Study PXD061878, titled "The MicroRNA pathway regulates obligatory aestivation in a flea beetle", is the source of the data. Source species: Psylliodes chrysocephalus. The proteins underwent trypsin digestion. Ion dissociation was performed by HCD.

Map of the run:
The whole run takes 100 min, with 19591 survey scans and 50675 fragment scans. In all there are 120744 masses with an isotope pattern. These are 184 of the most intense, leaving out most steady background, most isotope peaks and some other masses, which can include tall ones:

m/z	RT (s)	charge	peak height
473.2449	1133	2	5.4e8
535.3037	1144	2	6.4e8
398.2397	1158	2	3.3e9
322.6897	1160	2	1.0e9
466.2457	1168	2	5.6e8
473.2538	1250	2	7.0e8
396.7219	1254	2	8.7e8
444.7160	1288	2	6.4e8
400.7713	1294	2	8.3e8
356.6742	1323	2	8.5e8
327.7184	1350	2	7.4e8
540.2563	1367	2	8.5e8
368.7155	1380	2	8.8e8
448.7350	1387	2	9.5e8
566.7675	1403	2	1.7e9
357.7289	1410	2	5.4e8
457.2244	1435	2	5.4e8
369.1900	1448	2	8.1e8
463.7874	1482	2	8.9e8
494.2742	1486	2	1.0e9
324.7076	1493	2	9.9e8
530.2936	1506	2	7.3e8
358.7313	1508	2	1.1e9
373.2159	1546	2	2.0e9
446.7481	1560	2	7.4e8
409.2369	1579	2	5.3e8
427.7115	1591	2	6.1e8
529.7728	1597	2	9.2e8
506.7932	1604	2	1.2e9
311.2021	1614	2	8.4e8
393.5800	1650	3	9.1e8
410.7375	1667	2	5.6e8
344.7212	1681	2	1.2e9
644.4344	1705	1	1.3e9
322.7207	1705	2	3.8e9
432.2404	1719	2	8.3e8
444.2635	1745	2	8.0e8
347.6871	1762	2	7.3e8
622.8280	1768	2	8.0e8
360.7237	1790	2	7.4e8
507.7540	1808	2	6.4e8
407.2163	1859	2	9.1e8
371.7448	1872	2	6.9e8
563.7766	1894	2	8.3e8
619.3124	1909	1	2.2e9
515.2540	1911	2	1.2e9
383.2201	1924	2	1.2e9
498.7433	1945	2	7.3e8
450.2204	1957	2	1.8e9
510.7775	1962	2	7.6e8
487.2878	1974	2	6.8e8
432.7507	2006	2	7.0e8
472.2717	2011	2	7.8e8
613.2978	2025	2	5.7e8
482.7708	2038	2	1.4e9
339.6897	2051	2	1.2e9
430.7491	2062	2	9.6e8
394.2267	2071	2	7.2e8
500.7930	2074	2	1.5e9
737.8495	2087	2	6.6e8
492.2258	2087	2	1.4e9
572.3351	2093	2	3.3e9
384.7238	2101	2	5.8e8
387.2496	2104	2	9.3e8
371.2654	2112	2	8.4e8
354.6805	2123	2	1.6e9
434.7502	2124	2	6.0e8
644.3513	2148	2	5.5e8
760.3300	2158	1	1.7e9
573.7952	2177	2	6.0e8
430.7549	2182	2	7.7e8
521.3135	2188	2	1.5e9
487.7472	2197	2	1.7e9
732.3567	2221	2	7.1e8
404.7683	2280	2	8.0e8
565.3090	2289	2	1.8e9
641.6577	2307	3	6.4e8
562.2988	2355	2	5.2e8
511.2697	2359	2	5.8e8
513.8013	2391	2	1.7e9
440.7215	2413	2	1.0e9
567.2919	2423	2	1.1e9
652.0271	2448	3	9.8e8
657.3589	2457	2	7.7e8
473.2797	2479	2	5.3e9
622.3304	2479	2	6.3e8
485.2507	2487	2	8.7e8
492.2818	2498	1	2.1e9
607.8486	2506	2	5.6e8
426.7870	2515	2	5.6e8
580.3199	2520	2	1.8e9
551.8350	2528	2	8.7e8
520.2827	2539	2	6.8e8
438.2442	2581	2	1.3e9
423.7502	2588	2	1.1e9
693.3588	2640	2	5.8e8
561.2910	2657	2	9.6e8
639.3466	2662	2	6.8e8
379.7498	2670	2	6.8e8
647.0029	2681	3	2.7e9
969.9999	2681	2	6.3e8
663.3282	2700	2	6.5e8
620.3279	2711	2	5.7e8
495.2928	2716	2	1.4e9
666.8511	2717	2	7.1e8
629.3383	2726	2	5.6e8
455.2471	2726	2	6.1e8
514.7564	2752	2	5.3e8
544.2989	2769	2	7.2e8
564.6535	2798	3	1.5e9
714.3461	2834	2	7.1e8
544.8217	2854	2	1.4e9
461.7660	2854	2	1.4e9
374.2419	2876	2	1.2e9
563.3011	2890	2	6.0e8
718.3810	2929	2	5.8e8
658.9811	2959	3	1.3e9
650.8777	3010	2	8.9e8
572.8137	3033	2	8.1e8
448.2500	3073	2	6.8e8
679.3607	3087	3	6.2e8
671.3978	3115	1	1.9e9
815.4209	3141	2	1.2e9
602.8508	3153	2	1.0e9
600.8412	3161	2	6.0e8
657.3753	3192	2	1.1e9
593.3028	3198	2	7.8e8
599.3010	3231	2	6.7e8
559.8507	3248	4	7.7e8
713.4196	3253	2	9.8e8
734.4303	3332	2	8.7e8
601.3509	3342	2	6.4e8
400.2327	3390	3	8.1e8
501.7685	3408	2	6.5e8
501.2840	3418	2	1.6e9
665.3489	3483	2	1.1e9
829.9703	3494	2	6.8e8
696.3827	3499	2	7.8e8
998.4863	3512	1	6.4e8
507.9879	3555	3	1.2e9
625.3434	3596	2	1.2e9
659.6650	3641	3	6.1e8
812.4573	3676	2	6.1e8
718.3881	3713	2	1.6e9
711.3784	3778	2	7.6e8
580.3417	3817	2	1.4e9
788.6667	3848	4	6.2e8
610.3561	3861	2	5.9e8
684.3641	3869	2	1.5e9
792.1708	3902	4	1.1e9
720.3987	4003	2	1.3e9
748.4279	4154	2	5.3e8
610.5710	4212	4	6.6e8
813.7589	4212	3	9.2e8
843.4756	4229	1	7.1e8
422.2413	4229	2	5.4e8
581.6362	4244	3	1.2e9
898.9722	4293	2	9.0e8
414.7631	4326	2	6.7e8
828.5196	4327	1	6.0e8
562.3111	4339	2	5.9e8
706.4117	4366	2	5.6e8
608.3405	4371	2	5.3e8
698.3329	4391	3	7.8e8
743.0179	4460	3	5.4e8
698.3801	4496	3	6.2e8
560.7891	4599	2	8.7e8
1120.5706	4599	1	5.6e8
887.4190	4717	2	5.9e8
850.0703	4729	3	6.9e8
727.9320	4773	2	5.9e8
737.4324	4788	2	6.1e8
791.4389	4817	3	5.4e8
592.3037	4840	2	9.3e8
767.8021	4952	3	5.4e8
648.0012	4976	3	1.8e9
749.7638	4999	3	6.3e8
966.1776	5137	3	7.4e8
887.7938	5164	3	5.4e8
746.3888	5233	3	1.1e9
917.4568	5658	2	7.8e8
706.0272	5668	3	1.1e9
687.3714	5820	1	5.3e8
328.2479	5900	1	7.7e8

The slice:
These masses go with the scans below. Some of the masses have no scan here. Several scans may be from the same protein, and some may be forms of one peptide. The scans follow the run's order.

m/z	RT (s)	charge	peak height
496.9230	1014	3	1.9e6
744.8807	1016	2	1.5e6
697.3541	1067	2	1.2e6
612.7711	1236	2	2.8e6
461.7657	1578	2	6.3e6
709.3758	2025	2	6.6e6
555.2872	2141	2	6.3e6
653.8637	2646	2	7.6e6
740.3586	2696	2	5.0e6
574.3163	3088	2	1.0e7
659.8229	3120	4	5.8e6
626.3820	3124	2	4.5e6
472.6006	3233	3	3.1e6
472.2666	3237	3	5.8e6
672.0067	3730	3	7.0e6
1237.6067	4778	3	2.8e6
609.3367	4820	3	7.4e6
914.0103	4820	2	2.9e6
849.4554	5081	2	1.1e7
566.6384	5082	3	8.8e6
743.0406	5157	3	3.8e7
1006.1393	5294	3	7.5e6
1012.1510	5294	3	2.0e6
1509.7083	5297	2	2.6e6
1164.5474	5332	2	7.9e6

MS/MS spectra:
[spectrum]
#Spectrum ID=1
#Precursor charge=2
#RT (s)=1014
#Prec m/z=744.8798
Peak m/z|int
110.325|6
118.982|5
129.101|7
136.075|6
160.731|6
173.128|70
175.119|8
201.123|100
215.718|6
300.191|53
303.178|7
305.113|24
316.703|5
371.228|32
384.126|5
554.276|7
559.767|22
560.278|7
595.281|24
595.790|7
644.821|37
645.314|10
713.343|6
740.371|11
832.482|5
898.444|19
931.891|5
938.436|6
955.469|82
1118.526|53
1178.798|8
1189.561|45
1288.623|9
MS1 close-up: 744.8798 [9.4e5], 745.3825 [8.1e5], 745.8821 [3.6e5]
Interpretation: TVVAYGGTSVNHQR
P(correct): 0.99
Matched peaks:
  136.075 Y immonium
  173.128 a2
  175.119 y1
  201.123 b2
  300.191 b3
  303.178 y2
  371.228 b4
  554.276 y4
  559.767 y10^2
  595.281 y11^2
  644.821 y12^2
  740.371 y6
  898.444 y8
  938.436 y9-NH3
  955.469 y9
  1118.526 y10
  1189.561 y11
  1288.623 y12

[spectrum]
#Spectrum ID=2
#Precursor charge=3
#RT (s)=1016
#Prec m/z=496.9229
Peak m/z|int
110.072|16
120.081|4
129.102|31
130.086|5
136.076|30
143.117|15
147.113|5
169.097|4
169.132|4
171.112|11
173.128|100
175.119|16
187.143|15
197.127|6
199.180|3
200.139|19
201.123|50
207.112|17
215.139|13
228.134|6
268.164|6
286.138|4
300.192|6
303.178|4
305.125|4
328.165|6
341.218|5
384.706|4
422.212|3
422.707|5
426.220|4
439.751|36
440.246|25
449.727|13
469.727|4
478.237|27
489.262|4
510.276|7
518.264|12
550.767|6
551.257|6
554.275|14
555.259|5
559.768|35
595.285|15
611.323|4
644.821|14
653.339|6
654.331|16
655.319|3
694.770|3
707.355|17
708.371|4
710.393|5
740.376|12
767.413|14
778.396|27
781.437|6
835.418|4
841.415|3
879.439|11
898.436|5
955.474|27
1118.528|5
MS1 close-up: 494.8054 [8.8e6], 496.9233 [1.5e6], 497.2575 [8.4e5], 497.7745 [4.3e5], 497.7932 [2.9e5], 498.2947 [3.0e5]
The same neutral mass as scan 1, in a different charge state and at about the same time. Shared peaks include scan 1's y4, y6, y8, y9, y10, y10^2, y11^2 and y12^2.
Interpretation: TVVAYGGTSVNHQR
P(correct): 0.99
Matched peaks:
  110.072 H immonium
  136.076 Y immonium
  143.117 VA-CO internal
  171.112 VA internal
  173.128 a2
  175.119 y1
  201.123 b2
  300.192 b3
  303.178 y2
  449.727 y8^2
  469.727 y9-NH3^2
  478.237 y9^2
  550.767 y10-H2O^2
  551.257 y10-NH3^2
  554.275 y4
  559.768 y10^2
  595.285 y11^2
  644.821 y12^2
  653.339 y5
  740.376 y6
  841.415 y7
  898.436 y8
  955.474 y9
  1118.528 y10

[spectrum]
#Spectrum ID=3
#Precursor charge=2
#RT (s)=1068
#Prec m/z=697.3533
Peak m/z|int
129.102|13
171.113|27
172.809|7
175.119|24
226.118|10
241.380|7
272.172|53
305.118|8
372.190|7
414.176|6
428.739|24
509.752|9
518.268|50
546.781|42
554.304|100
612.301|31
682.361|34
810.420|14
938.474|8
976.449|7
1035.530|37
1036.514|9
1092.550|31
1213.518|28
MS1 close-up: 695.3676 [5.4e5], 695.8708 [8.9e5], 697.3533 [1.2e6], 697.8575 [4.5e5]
Interpretation: VAMGPQQQPGQPR
P(correct): 0.99
Matched peaks:
  171.113 b2
  175.119 y1
  226.118 PQ internal
  272.172 y2
  509.752 y9-NH3^2
  518.268 y9^2
  546.781 y10^2
  554.304 y5
  612.301 y11^2
  682.361 y6
  810.420 y7
  938.474 y8
  1035.530 y9
  1092.550 y10

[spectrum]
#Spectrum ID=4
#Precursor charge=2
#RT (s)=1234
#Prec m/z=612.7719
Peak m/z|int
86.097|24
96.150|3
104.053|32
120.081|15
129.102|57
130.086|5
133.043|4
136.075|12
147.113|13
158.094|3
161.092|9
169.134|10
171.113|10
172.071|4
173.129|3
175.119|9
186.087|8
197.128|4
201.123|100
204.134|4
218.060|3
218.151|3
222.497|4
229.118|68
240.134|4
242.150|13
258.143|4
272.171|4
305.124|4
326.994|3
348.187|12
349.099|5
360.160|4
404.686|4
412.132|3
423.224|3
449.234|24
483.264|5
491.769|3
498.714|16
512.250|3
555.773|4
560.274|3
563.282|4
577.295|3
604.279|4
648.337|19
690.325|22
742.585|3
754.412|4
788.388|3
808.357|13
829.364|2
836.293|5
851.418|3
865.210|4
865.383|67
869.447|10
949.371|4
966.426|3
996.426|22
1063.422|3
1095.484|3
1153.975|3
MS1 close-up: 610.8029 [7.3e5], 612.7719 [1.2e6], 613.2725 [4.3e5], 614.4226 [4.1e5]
Interpretation: DLMGC[Carbamidomethyl]AQTGSGK
P(correct): 0.99
Matched peaks:
  86.097 L/I immonium
  104.053 M immonium
  129.102 y1-H2O
  130.086 y1-NH3
  133.043 C(cam) immonium
  147.113 y1
  201.123 a2
  204.134 y2
  218.060 GC[Carbamidomethyl] internal
  229.118 b2
  348.187 y4
  349.099 MGC[Carbamidomethyl] internal
  360.160 b3
  404.686 y8^2
  449.234 y5
  498.714 y10^2
  560.274 y6-NH3
  577.295 y6
  648.337 y7
  808.357 y8
  865.383 y9
  996.426 y10

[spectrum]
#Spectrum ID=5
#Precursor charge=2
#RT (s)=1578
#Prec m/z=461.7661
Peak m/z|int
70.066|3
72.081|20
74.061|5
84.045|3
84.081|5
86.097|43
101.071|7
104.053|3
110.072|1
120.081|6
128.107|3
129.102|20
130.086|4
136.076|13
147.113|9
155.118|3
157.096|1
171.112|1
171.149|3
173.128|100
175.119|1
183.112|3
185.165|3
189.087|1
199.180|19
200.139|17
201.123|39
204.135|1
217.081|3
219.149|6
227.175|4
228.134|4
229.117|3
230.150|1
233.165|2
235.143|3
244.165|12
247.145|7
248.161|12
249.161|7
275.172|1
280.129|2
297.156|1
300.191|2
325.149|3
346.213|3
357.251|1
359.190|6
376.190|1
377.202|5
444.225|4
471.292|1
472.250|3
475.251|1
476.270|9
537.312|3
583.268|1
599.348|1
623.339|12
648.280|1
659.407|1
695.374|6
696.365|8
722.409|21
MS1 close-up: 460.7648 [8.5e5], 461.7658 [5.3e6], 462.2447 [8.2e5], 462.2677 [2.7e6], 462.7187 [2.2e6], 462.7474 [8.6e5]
Interpretation: TVVFVETK
P(correct): 0.99
Matched peaks:
  72.081 V immonium
  74.061 a1
  84.045 E-H2O immonium
  84.081 K-NH3 immonium
  120.081 F immonium
  129.102 y1-H2O
  130.086 y1-NH3
  147.113 y1
  173.128 a2
  183.112 b2-H2O
  201.123 b2
  219.149 VF-CO internal
  229.117 VE internal
  230.150 y2-H2O
  247.145 VF internal
  248.161 y2
  300.191 b3
  346.213 VVF internal
  359.190 y3-H2O
  377.202 y3
  475.251 VFVE internal
  476.270 y4
  623.339 y5
  722.409 y6

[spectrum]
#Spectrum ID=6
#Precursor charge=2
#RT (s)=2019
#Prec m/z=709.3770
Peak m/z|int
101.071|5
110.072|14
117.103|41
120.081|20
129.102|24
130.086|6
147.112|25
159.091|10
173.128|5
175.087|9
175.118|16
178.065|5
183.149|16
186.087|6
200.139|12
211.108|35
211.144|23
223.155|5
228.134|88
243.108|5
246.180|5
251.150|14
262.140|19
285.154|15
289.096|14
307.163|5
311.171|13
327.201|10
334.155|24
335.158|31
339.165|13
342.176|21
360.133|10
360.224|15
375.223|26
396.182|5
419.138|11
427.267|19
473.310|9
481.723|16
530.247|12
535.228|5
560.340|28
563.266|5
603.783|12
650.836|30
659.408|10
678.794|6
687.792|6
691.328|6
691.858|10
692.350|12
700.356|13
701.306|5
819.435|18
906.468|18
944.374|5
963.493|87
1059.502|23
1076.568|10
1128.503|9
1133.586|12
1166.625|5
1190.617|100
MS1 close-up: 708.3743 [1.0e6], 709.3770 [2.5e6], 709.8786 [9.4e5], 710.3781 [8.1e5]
Interpretation: VQGGIGSC[Carbamidomethyl]VSLNVK
P(correct): 0.99
Matched peaks:
  101.071 Q immonium
  129.102 y1-H2O
  130.086 y1-NH3
  147.112 y1
  186.087 QG internal
  200.139 a2
  211.108 b2-NH3
  228.134 b2
  243.108 QGG internal
  246.180 y2
  285.154 b3
  327.201 LNV internal
  342.176 b4
  360.224 y3
  473.310 y4
  560.340 y5
  650.836 y13-H2O^2
  659.408 y6
  819.435 y7
  906.468 y8
  963.493 y9
  1076.568 y10
  1133.586 y11
  1190.617 y12

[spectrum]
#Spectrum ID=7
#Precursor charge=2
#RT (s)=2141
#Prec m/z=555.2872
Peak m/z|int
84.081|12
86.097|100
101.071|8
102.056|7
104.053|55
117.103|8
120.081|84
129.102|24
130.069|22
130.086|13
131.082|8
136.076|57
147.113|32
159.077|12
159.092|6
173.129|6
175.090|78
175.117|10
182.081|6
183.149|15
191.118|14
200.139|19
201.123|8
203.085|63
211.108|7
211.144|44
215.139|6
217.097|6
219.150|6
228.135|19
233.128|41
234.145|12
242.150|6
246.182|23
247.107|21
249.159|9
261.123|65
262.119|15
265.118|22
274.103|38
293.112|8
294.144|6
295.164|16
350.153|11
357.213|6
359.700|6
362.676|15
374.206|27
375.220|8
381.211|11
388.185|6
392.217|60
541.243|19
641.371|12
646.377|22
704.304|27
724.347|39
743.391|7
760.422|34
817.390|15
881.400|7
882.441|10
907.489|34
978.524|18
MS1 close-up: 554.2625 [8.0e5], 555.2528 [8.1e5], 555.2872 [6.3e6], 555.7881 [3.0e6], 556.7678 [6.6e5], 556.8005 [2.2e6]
Interpretation: MAFNGTLEVK
P(correct): 0.99
Matched peaks:
  84.081 K-NH3 immonium
  86.097 L/I immonium
  102.056 E immonium
  104.053 M immonium
  120.081 F immonium
  129.102 y1-H2O
  130.086 y1-NH3
  131.082 GT-CO internal
  147.113 y1
  159.077 GT internal
  175.090 a2
  203.085 b2
  215.139 TL internal
  246.182 y2
  262.119 FN internal
  350.153 b3
  357.213 y3-H2O
  375.220 y3
  646.377 y6
  743.391 y7-NH3
  760.422 y7
  907.489 y8
  978.524 y9
Probably mixed in: EYLYC[Carbamidomethyl]FSK, 2+, precursor 555.25. Ions: y2 234.145, b2 293.112, y3 381.211, y4 541.243, y5 704.304, y6 817.390

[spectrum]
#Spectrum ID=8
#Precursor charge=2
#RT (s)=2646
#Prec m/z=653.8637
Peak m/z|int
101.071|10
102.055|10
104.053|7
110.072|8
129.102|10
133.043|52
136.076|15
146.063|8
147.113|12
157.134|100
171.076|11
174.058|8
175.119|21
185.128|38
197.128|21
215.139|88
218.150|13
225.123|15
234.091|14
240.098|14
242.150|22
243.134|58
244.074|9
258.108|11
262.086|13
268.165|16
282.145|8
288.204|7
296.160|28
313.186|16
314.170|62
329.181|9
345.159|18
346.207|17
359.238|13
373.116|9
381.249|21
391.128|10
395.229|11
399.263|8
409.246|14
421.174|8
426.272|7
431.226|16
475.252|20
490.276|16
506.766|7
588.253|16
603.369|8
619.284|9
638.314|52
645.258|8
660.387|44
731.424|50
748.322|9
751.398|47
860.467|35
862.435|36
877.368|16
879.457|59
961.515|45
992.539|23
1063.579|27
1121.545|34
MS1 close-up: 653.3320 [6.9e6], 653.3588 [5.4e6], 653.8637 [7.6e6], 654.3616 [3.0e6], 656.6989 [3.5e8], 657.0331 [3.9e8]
Interpretation: ELAIQIYEQAK selected as M+1
P(correct): 0.90
Matched peaks:
  101.071 Q immonium
  102.055 a1
  129.102 y1-H2O
  136.076 Y immonium
  147.113 y1
  157.134 LA-CO internal
  185.128 LA internal
  215.139 a2
  218.150 y2
  225.123 b2-H2O
  240.098 EQ-H2O internal
  242.150 IQ internal
  243.134 b2
  258.108 EQ internal
  296.160 b3-H2O
  313.186 AIQ internal
  314.170 b3
  329.181 y3-NH3
  346.207 y3
  409.246 b4-H2O
  421.174 YEQ internal
  426.272 LAIQ internal
  431.226 y7-H2O^2
  475.252 y4
  638.314 y5
  751.398 y6
  862.435 y7-NH3
  879.457 y7
  992.539 y8
  1063.579 y9

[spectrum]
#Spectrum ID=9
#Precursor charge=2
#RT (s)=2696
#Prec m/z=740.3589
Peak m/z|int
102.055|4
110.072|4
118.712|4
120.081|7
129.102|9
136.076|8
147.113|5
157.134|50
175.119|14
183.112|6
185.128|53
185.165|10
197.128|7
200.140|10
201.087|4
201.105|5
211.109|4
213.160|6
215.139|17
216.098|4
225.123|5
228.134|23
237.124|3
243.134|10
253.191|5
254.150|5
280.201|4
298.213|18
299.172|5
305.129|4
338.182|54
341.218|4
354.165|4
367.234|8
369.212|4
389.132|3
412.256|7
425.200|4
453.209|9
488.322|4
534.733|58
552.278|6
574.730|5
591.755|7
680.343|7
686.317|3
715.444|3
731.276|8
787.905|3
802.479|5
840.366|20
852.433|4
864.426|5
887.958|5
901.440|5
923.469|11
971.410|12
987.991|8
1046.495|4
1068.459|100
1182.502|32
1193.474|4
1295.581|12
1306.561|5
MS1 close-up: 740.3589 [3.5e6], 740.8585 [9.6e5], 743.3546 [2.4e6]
Interpretation: AILNPMC[Carbamidomethyl]QVDYR
P(correct): 0.99
Matched peaks:
  136.076 Y immonium
  157.134 a2
  175.119 y1
  185.128 b2
  200.140 LN-CO internal
  228.134 LN internal
  280.201 b3-H2O
  298.213 b3
  338.182 y2
  341.218 ILN internal
  389.132 PMC[Carbamidomethyl] internal
  412.256 b4
  453.209 y3
  534.733 y8^2
  552.278 y4
  591.755 y9^2
  840.366 y6
  971.410 y7
  1068.459 y8
  1182.502 y9
  1295.581 y10

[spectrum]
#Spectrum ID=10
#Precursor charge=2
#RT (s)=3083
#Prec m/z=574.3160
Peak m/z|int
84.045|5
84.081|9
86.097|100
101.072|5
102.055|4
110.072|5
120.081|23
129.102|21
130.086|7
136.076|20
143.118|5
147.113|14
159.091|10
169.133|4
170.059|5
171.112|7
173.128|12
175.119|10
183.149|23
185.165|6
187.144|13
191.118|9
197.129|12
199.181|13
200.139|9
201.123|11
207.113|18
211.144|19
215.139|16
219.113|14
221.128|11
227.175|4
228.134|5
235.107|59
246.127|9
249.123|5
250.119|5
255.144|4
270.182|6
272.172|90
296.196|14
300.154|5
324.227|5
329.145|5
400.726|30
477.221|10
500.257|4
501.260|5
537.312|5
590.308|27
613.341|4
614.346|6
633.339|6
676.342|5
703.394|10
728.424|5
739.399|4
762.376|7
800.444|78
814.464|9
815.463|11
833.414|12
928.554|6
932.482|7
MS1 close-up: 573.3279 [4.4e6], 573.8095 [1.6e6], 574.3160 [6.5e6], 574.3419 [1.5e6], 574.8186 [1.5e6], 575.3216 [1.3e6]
Interpretation: YAIPIIMNGR
P(correct): 0.99
Matched peaks:
  86.097 L/I immonium
  136.076 Y immonium
  175.119 y1
  207.113 a2
  235.107 b2
  324.227 IPI internal
  400.726 y7^2
  477.221 y4
  590.308 y5
  703.394 y6
  800.444 y7

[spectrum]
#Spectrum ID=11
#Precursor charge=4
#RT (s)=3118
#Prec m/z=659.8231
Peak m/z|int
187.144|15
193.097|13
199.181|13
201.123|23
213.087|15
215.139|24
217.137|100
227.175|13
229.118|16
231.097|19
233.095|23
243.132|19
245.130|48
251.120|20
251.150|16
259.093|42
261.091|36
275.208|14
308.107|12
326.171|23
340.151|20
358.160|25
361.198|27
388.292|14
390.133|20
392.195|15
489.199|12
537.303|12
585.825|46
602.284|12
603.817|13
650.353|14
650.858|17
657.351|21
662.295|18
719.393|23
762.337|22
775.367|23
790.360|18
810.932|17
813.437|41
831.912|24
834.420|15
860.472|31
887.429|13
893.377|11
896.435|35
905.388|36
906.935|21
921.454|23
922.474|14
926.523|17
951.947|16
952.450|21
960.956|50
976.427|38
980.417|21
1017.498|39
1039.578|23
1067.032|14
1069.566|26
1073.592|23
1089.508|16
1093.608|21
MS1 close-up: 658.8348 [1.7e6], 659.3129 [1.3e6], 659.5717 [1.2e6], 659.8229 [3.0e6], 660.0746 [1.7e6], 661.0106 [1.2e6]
Interpretation: LMEEVLEELNKEQESDSEDIKK selected as M+1
P(correct): 0.99
Matched peaks:
  217.137 a2
  245.130 b2
  275.208 y2
  340.151 EEV-H2O internal
  358.160 EEV internal
  388.292 y3
  390.133 MEE internal
  489.199 MEEV internal
  602.284 b5
  719.393 y6
  775.367 y13^2
  831.912 y14^2
  834.420 y7
  887.429 y15-H2O^2
  896.435 y15^2
  921.454 y8
  951.947 y16-H2O^2
  952.450 y16-NH3^2
  960.956 y16^2
  1017.498 y17^2
  1067.032 y18^2

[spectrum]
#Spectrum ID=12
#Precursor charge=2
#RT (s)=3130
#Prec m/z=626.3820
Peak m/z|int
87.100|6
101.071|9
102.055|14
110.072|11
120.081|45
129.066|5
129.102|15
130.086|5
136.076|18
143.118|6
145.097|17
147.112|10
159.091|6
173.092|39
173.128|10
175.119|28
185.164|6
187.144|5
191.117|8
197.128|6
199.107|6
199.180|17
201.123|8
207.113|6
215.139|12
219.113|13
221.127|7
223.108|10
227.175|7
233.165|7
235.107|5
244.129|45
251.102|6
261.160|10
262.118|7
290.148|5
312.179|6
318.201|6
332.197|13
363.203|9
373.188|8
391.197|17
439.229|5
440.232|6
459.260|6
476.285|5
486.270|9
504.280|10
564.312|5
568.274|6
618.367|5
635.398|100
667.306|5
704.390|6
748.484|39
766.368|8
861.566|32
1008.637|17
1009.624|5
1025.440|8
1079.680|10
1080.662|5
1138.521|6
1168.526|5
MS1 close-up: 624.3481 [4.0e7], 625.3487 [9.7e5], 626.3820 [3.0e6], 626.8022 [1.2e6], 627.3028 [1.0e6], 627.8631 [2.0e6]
Interpretation: TAAFLLPIIHR
P(correct): 0.99
Matched peaks:
  110.072 H immonium
  120.081 F immonium
  145.097 a2
  173.092 b2
  175.119 y1
  191.117 AF-CO internal
  199.180 LL-CO internal
  219.113 AF internal
  227.175 LL internal
  233.165 FL-CO internal
  244.129 b3
  261.160 FL internal
  290.148 AAF internal
  312.179 y2
  318.201 y5^2
  332.197 AFL internal
  363.203 a4
  373.188 b4-H2O
  391.197 b4
  476.285 a5
  486.270 b5-H2O
  504.280 b5
  618.367 y5-NH3
  635.398 y5
  748.484 y6
  861.566 y7
  1008.637 y8
  1079.680 y9

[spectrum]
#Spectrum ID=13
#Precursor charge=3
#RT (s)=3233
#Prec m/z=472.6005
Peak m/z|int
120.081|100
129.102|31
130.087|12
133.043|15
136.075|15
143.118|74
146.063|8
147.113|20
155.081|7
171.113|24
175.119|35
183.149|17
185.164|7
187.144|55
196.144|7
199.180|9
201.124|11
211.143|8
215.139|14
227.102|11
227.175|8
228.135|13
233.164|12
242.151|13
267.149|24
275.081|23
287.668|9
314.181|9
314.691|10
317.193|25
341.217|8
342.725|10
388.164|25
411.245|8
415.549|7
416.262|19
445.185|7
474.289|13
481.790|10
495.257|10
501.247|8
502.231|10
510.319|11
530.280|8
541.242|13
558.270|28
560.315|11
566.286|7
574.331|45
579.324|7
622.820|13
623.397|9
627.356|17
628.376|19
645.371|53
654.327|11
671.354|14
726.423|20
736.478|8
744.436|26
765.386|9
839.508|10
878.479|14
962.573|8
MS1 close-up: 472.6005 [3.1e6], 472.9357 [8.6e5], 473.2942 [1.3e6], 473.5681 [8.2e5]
Interpretation: GIC[Carbamidomethyl]NILVATGVAAR selected as M+1
P(correct): 0.99
Matched peaks:
  133.043 C(cam) immonium
  143.118 a2
  171.113 b2
  175.119 y1
  228.135 GVA internal
  242.151 VAA internal
  287.668 y6^2
  314.181 y7-H2O^2
  317.193 y3
  341.217 NIL internal
  388.164 IC[Carbamidomethyl]N internal
  416.262 y4
  445.185 b4
  501.247 IC[Carbamidomethyl]NI internal
  541.242 b5-NH3
  558.270 b5
  574.331 y6
  627.356 y7-H2O
  645.371 y7
  654.327 b6-NH3
  671.354 b6
  726.423 y8-H2O
  744.436 y8
  839.508 y9-H2O

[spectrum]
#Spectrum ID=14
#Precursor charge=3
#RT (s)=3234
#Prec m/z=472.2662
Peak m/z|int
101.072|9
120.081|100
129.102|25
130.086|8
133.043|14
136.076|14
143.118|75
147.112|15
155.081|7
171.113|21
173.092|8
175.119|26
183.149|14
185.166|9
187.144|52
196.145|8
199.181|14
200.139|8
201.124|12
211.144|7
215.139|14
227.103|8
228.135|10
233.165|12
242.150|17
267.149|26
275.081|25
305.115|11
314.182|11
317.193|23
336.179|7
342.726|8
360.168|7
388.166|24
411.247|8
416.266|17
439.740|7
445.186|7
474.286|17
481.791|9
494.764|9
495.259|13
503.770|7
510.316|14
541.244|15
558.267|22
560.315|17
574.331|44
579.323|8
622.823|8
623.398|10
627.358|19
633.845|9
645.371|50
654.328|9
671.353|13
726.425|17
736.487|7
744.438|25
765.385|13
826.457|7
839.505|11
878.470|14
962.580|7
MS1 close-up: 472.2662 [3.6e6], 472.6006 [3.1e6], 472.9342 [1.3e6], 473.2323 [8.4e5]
Interpretation: GIC[Carbamidomethyl]NILVATGVAAR
P(correct): 0.99
Matched peaks:
  133.043 C(cam) immonium
  143.118 a2
  171.113 b2
  175.119 y1
  228.135 GVA internal
  242.150 VAA internal
  314.182 y7-H2O^2
  317.193 y3
  388.166 IC[Carbamidomethyl]N internal
  416.266 y4
  445.186 b4
  541.244 b5-NH3
  558.267 b5
  574.331 y6
  627.358 y7-H2O
  645.371 y7
  654.328 b6-NH3
  671.353 b6
  726.425 y8-H2O
  744.438 y8
  839.505 y9-H2O

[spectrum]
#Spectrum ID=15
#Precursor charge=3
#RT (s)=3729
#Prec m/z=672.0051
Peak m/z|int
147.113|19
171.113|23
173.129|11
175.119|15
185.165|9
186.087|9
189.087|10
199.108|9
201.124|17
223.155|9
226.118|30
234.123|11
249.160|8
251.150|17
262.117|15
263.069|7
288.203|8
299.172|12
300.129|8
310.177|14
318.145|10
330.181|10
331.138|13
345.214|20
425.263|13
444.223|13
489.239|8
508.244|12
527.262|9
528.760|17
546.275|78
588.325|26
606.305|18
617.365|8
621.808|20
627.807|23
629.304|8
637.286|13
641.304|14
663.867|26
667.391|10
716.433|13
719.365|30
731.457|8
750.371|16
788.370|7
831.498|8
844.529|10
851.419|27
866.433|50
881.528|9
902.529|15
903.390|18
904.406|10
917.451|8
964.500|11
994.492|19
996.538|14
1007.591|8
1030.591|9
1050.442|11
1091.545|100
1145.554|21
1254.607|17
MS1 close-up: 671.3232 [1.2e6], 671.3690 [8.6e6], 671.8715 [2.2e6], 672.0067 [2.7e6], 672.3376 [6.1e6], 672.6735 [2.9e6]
Interpretation: LGQNFSLYPQFMYHLR
P(correct): 0.99
Matched peaks:
  171.113 b2
  173.129 SL-CO internal
  175.119 y1
  186.087 GQ internal
  201.124 SL internal
  223.155 HL-CO internal
  226.118 PQ internal
  234.123 NF-CO internal
  251.150 HL internal
  262.117 NF internal
  288.203 y2
  299.172 b3
  300.129 GQN internal
  425.263 y3
  489.239 y7-NH3^2
  546.275 y8^2
  588.325 y4
  627.807 y9^2
  629.304 b6-H2O
  719.365 y5
  866.433 y6
  994.492 y7
  1091.545 y8
  1254.607 y9

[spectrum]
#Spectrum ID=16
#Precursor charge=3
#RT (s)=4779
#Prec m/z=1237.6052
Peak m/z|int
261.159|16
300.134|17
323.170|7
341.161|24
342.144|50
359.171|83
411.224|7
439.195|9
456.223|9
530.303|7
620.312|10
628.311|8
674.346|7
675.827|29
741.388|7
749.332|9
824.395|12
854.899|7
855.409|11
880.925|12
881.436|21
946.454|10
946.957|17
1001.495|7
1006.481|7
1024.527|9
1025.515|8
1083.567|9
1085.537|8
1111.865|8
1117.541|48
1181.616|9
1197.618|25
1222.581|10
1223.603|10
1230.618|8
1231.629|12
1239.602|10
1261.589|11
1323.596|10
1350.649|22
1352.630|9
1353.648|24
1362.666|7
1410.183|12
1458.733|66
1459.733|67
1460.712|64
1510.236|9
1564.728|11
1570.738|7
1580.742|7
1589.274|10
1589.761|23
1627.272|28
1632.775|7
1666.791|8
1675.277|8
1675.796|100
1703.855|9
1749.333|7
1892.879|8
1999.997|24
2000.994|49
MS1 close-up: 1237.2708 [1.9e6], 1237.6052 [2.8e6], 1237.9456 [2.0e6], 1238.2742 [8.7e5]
Interpretation: NPFPPQYAAISEQHQPAELMPMFSTIEYTITR selected as M+3
P(correct): 0.30
Other candidates: NPFPPQYAAISEQHQ[Deamidated]PAELMPMFSTIEYTITR selected as M+2, 0.30; NPFPPQ[Deamidated]YAAISEQHQPAELMPMFSTIEYTITR selected as M+2, 0.20; NPFPPQYAAISEQ[Deamidated]HQPAELMPMFSTIEYTITR selected as M+2, 0.10
Matched peaks for the leading candidate:
  323.170 PPQ internal
  341.161 b3-H2O
  342.144 b3-NH3
  359.171 b3
  411.224 PAEL internal
  439.195 b4-NH3
  456.223 b4
  628.311 PPQYAA internal
  854.899 b15^2
  1083.567 y9
  1230.618 y10
  1231.629 y10 13C
  1239.602 b22^2
  1261.589 y21^2
  1458.733 y12
  1459.733 y12 13C
  1580.742 b14
  1589.761 y13
  1666.791 y29-NH3^2
  1999.997 y17
  2000.994 y17 13C

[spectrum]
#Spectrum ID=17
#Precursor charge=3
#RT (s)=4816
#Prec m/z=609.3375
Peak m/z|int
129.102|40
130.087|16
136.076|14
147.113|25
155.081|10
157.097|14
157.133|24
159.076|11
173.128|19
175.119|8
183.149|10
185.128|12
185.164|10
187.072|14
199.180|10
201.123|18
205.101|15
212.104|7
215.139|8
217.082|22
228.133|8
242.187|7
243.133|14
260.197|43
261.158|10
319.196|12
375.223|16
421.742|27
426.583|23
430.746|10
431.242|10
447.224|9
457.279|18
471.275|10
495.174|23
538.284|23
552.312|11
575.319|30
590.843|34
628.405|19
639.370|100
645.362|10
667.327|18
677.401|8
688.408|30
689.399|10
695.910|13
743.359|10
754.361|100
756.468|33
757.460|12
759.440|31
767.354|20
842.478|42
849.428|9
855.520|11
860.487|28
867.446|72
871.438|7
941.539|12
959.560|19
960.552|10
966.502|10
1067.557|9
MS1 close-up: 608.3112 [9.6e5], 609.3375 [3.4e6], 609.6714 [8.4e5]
Interpretation: KIADFLATVLSEYDIK
P(correct): 0.99
Matched peaks:
  129.102 y1-H2O
  130.087 y1-NH3
  136.076 Y immonium
  147.113 y1
  157.133 IA-CO internal
  159.076 AD-CO internal
  173.128 TV-CO internal
  185.128 IA internal
  187.072 AD internal
  201.123 TV internal
  217.082 SE internal
  242.187 b2
  260.197 y2
  261.158 FL internal
  375.223 y3
  421.742 b8-H2O^2
  430.746 b8^2
  447.224 IADF internal
  471.275 b9-H2O^2
  495.174 SEYD internal
  538.284 y4
  575.319 b5
  667.327 y5
  688.408 b6
  754.361 y6
  759.440 b7
  842.478 b8-H2O
  849.428 y7-H2O
  860.487 b8
  867.446 y7
  941.539 b9-H2O
  959.560 b9
  966.502 y8
  1067.557 y9

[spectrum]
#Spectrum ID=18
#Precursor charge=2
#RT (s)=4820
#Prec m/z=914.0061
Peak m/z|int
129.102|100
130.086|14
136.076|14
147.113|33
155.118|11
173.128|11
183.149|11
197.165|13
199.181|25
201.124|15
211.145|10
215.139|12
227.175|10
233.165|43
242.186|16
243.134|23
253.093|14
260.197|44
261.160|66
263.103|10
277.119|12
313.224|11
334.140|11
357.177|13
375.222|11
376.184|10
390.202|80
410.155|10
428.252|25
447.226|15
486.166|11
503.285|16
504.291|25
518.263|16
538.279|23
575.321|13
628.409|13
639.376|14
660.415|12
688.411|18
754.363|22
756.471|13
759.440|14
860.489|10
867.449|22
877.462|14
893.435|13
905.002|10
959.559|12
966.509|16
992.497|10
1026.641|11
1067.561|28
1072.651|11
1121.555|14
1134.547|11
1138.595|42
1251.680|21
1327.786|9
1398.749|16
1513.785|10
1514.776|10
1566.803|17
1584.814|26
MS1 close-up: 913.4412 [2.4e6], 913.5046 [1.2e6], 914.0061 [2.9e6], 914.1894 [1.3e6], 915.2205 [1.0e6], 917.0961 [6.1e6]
Interpretation: KIADFLATVLSEYDIK selected as M+1
P(correct): 0.99
Matched peaks:
  129.102 y1-H2O
  130.086 y1-NH3
  136.076 Y immonium
  147.113 y1
  173.128 TV-CO internal
  201.124 TV internal
  233.165 FL-CO internal
  242.186 b2
  260.197 y2
  261.160 FL internal
  263.103 DF internal
  313.224 b3
  334.140 ADF internal
  375.222 y3
  376.184 DFL internal
  428.252 b4
  447.226 IADF internal
  538.279 y4
  575.321 b5
  688.411 b6
  754.363 y6
  759.440 b7
  860.489 b8
  867.449 y7
  959.559 b9
  966.509 y8
  1067.561 y9
  1072.651 b10
  1138.595 y10
  1251.680 y11
  1398.749 y12
  1513.785 y13
  1514.776 y13 13C
  1566.803 b14
  1584.814 y14

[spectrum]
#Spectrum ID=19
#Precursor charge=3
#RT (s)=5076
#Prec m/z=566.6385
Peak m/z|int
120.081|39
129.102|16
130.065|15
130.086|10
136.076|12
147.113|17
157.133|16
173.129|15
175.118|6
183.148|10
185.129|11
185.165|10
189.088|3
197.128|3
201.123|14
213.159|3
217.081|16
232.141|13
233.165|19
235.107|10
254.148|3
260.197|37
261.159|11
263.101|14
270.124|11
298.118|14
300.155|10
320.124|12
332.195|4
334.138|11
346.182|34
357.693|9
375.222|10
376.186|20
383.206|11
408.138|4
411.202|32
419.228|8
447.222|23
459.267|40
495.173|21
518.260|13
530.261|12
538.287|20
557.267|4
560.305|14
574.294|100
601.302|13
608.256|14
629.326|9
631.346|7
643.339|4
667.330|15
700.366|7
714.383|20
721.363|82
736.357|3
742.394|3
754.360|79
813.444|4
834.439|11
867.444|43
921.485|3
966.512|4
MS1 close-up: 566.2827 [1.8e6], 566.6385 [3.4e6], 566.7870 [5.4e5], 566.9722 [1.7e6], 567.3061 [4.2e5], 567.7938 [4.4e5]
Relative to scan 17, the neutral mass is about 128.10 Da lighter. Recurring here: scan 17's y1, y2, y3, y4, y5, y6, y7 and y8. Moved by the same mass: scan 17's b5 to 447.222 (b4 here), b6 to 560.305 (b5 here), b7 to 631.346 (b6 here).
Interpretation: IADFLATVLSEYDIK
P(correct): 0.99
Matched peaks:
  120.081 F immonium
  129.102 y1-H2O
  130.086 y1-NH3
  136.076 Y immonium
  147.113 y1
  157.133 a2
  185.129 b2
  260.197 y2
  300.155 b3
  332.195 FLA internal
  334.138 ADF internal
  375.222 y3
  376.186 DFL internal
  408.138 EYD internal
  419.228 a4
  447.222 b4
  495.173 SEYD internal
  538.287 y4
  560.305 b5
  631.346 b6
  667.330 y5
  714.383 b7-H2O
  736.357 y6-H2O
  754.360 y6
  813.444 b8-H2O
  867.444 y7
  966.512 y8

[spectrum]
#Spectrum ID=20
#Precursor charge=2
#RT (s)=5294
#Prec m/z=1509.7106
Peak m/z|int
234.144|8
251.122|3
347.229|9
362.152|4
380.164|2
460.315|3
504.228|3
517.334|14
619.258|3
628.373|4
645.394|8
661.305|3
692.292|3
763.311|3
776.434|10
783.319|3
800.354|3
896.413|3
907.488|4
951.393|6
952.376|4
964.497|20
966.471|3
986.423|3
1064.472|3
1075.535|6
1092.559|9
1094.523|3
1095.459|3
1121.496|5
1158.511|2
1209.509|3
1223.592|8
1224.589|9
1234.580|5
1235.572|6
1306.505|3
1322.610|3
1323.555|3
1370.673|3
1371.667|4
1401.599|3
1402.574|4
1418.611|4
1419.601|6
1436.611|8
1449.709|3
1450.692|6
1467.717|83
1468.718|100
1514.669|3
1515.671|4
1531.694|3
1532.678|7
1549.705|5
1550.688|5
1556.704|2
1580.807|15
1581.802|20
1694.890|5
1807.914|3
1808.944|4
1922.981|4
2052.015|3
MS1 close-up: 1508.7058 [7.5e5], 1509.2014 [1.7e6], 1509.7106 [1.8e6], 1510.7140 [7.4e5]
Interpretation: MFTAGEGSGQENNLLPFMQGMMQGLLSK selected as M+2
P(correct): 0.99
Matched peaks:
  234.144 y2
  251.122 a2
  347.229 y3
  362.152 b3-H2O
  380.164 b3
  460.315 y4
  504.228 PFMQ internal
  517.334 y5
  619.258 b6-H2O
  628.373 y6-NH3
  645.394 y6
  692.292 PFMQGM internal
  763.311 b8-H2O
  776.434 y7
  907.488 y8
  964.497 y9
  1075.535 y10-NH3
  1092.559 y10
  1095.459 b11
  1223.592 y11
  1224.589 y11 13C
  1306.505 b13-NH3
  1370.673 y12
  1371.667 y12 13C
  1418.611 b14-H2O
  1419.601 b14-NH3
  1436.611 b14
  1449.709 y13-H2O
  1450.692 y13-NH3
  1467.717 y13
  1468.718 y13 13C
  1531.694 b15-H2O
  1532.678 b15-NH3
  1549.705 b15
  1580.807 y14
  1581.802 y14 13C
  1807.914 y16

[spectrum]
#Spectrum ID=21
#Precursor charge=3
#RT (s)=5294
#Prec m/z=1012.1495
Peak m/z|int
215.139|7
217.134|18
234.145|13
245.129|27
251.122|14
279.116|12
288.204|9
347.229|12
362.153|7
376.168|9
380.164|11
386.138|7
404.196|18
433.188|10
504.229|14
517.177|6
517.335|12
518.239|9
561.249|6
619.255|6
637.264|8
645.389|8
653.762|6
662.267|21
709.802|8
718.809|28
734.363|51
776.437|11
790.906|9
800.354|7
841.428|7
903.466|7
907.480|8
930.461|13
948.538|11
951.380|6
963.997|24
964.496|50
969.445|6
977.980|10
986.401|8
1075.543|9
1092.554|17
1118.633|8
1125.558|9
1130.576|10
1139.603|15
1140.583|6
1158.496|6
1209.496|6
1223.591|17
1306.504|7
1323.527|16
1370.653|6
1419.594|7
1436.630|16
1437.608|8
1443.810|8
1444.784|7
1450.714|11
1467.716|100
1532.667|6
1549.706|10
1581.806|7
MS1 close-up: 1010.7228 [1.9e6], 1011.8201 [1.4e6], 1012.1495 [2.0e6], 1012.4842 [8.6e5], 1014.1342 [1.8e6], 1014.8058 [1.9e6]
Interpretation: MFTAGEGSGQENNLLP[Oxidation]FMQGMMQGLLSK selected as M+2
P(correct): 0.65
Other candidates: MFTAGEGSGQENNLLPFM[Oxidation]QGMMQGLLSK selected as M+2, 0.25
Matched peaks for the leading candidate:
  234.145 y2
  251.122 a2
  279.116 b2
  347.229 y3
  362.153 b3-H2O
  380.164 b3
  433.188 b4-H2O
  517.335 y5
  619.255 b6-H2O
  637.264 b6
  645.389 y6
  776.437 y7
  903.466 y16-H2O^2
  907.480 y8
  964.496 y9
  1075.543 y10-NH3
  1092.554 y10
  1209.496 b12
  1223.591 y11
  1306.504 b13-NH3
  1323.527 b13
  1370.653 y12
  1419.594 b14-NH3
  1436.630 b14
  1532.667 b15-NH3
  1549.706 b15

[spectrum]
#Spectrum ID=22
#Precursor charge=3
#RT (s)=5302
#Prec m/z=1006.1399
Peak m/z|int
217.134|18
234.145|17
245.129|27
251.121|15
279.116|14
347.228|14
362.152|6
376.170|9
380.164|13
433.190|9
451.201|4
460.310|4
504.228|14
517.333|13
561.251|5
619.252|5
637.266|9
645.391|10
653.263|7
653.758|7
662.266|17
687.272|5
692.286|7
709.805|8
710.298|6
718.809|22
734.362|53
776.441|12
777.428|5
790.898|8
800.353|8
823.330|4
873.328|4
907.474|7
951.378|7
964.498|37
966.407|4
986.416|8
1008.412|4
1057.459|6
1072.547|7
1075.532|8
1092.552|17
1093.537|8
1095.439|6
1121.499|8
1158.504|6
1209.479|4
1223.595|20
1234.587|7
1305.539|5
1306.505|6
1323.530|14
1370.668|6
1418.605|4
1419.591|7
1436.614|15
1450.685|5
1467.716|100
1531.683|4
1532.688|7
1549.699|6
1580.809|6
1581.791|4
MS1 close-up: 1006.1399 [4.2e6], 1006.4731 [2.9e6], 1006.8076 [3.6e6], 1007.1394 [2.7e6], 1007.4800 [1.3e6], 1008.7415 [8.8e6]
Interpretation: MFTAGEGSGQENNLLPFMQGMMQGLLSK
P(correct): 0.99
Matched peaks:
  217.134 PF-CO internal
  234.145 y2
  245.129 PF internal
  251.121 a2
  279.116 b2
  347.228 y3
  362.152 b3-H2O
  376.170 PFM internal
  380.164 b3
  433.190 b4-H2O
  451.201 b4
  460.310 y4
  504.228 PFMQ internal
  517.333 y5
  561.251 PFMQG internal
  619.252 b6-H2O
  637.266 b6
  645.391 y6
  692.286 PFMQGM internal
  734.362 y13^2
  776.441 y7
  790.898 y14^2
  907.474 y8
  964.498 y9
  966.407 b10
  1075.532 y10-NH3
  1092.552 y10
  1095.439 b11
  1209.479 b12
  1223.595 y11
  1306.505 b13-NH3
  1323.530 b13
  1370.668 y12
  1418.605 b14-H2O
  1419.591 b14-NH3
  1436.614 b14
  1450.685 y13-NH3
  1467.716 y13
  1531.683 b15-H2O
  1532.688 b15-NH3
  1549.699 b15
  1580.809 y14

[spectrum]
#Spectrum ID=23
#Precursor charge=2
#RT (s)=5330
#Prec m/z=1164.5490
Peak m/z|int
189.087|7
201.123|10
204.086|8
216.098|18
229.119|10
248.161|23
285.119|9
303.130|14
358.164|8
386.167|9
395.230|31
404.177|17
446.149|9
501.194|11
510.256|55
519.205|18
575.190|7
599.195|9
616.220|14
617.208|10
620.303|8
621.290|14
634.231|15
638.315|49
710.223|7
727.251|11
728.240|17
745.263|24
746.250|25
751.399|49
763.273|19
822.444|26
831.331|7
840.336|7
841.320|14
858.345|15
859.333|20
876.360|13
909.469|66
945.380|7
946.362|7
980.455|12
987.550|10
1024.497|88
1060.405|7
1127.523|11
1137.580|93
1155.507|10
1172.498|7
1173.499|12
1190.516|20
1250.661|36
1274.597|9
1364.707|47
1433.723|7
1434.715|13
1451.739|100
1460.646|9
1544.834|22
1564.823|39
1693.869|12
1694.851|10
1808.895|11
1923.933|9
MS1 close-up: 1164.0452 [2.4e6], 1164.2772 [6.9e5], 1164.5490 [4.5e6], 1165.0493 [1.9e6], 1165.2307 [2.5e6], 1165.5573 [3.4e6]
Interpretation: TSNTDDELSNLLDSALQDFTK selected as M+1
P(correct): 0.99
Matched peaks:
  189.087 b2
  201.123 LS internal
  216.098 NT internal
  229.119 LD internal
  248.161 y2
  285.119 b3-H2O
  303.130 b3
  358.164 DEL internal
  386.167 b4-H2O
  395.230 y3
  404.177 b4
  446.149 NTDD internal
  501.194 b5-H2O
  510.256 y4
  519.205 b5
  616.220 b6-H2O
  617.208 b6-NH3
  620.303 y5-H2O
  621.290 y5-NH3
  634.231 b6
  638.315 y5
  745.263 b7-H2O
  746.250 b7-NH3
  751.399 y6
  763.273 b7
  822.444 y7
  858.345 b8-H2O
  859.333 b8-NH3
  876.360 b8
  909.469 y8
  945.380 b9-H2O
  946.362 b9-NH3
  1024.497 y9
  1060.405 b10-NH3
  1137.580 y10
  1172.498 b11-H2O
  1173.499 b11-NH3
  1190.516 b11
  1250.661 y11
  1364.707 y12
  1433.723 y13-H2O
  1434.715 y13-NH3
  1451.739 y13
  1564.823 y14
  1693.869 y15
  1808.895 y16
  1923.933 y17

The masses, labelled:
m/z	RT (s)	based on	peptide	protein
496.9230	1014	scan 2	TVVAYGGTSVNHQR	RNA helicase (A0A9P0D6S9)
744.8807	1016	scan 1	TVVAYGGTSVNHQR	RNA helicase (A0A9P0D6S9)
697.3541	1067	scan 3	VAMGPQQQPGQPR	Protein transport protein SEC23 (A0A9P0CWT3)
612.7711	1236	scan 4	DLMGC[Carbamidomethyl]AQTGSGK	RNA helicase (A0A9P0D6S9)
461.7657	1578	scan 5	TVVFVETK	RNA helicase (A0A9P0D6S9)
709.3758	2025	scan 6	VQGGIGSC[Carbamidomethyl]VSLNVK	Protein transport protein SEC23 (A0A9P0CWT3)
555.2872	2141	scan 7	MAFNGTLEVK	Protein transport protein SEC23 (A0A9P0CWT3)
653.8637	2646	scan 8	ELAIQIYEQAK selected as M+1	RNA helicase (A0A9P0D6S9)
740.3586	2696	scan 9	AILNPMC[Carbamidomethyl]QVDYR	Protein transport protein SEC23 (A0A9P0CWT3)
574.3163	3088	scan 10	YAIPIIMNGR	RNA helicase (A0A9P0D6S9)
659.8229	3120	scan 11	LMEEVLEELNKEQESDSEDIKK selected as M+1	Peroxin-19 (A0A9P0GBZ2)
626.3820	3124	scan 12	TAAFLLPIIHR	RNA helicase (A0A9P0D6S9)
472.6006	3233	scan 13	GIC[Carbamidomethyl]NILVATGVAAR selected as M+1	RNA helicase (A0A9P0D6S9)
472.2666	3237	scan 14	GIC[Carbamidomethyl]NILVATGVAAR	RNA helicase (A0A9P0D6S9)
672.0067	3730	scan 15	LGQNFSLYPQFMYHLR	Protein transport protein SEC23 (A0A9P0CWT3)
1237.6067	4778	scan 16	NPFPPQYAAISEQHQPAELMPMFSTIEYTITR selected as M+3 (uncertain)	Protein transport protein SEC23 (A0A9P0CWT3)
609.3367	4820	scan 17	KIADFLATVLSEYDIK	RNA helicase (A0A9P0D6S9)
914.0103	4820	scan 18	KIADFLATVLSEYDIK selected as M+1	RNA helicase (A0A9P0D6S9)
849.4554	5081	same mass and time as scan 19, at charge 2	IADFLATVLSEYDIK	RNA helicase (A0A9P0D6S9)
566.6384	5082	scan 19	IADFLATVLSEYDIK	RNA helicase (A0A9P0D6S9)
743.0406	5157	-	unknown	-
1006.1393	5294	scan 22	MFTAGEGSGQENNLLPFMQGMMQGLLSK	Peroxin-19 (A0A9P0GBZ2)
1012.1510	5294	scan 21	MFTAGEGSGQENNLLP[Oxidation]FMQGMMQGLLSK selected as M+2 (site uncertain)	Peroxin-19 (A0A9P0GBZ2)
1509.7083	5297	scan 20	MFTAGEGSGQENNLLPFMQGMMQGLLSK selected as M+2	Peroxin-19 (A0A9P0GBZ2)
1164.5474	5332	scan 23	TSNTDDELSNLLDSALQDFTK selected as M+1	Peroxin-19 (A0A9P0GBZ2)

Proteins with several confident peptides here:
- Scans 1, 2, 4, 5, 8, 10, 12, 13, 14, 17, 18 and 19: 9 peptides of RNA helicase (PSYICH_LOCUS15060, A0A9P0D6S9). These scans cover residues 283-315, 342-352, 362-375, 508-531 and 554-567 of its 677 residues.
- Scans 3, 6, 7, 9, 15 and 16: 6 peptides of Protein transport protein SEC23 (PSYICH_LOCUS8254, A0A9P0CWT3). These scans cover residues 68-79, 92-123, 209-221, 407-416, 423-436 and 577-592 of its 772 residues.
- Scans 11, 20, 21, 22 and 23: 3 peptides of Peroxin-19 (PSYICH_LOCUS5005, A0A9P0GBZ2). These scans cover residues 11-31, 157-184 and 223-244 of its 299 residues.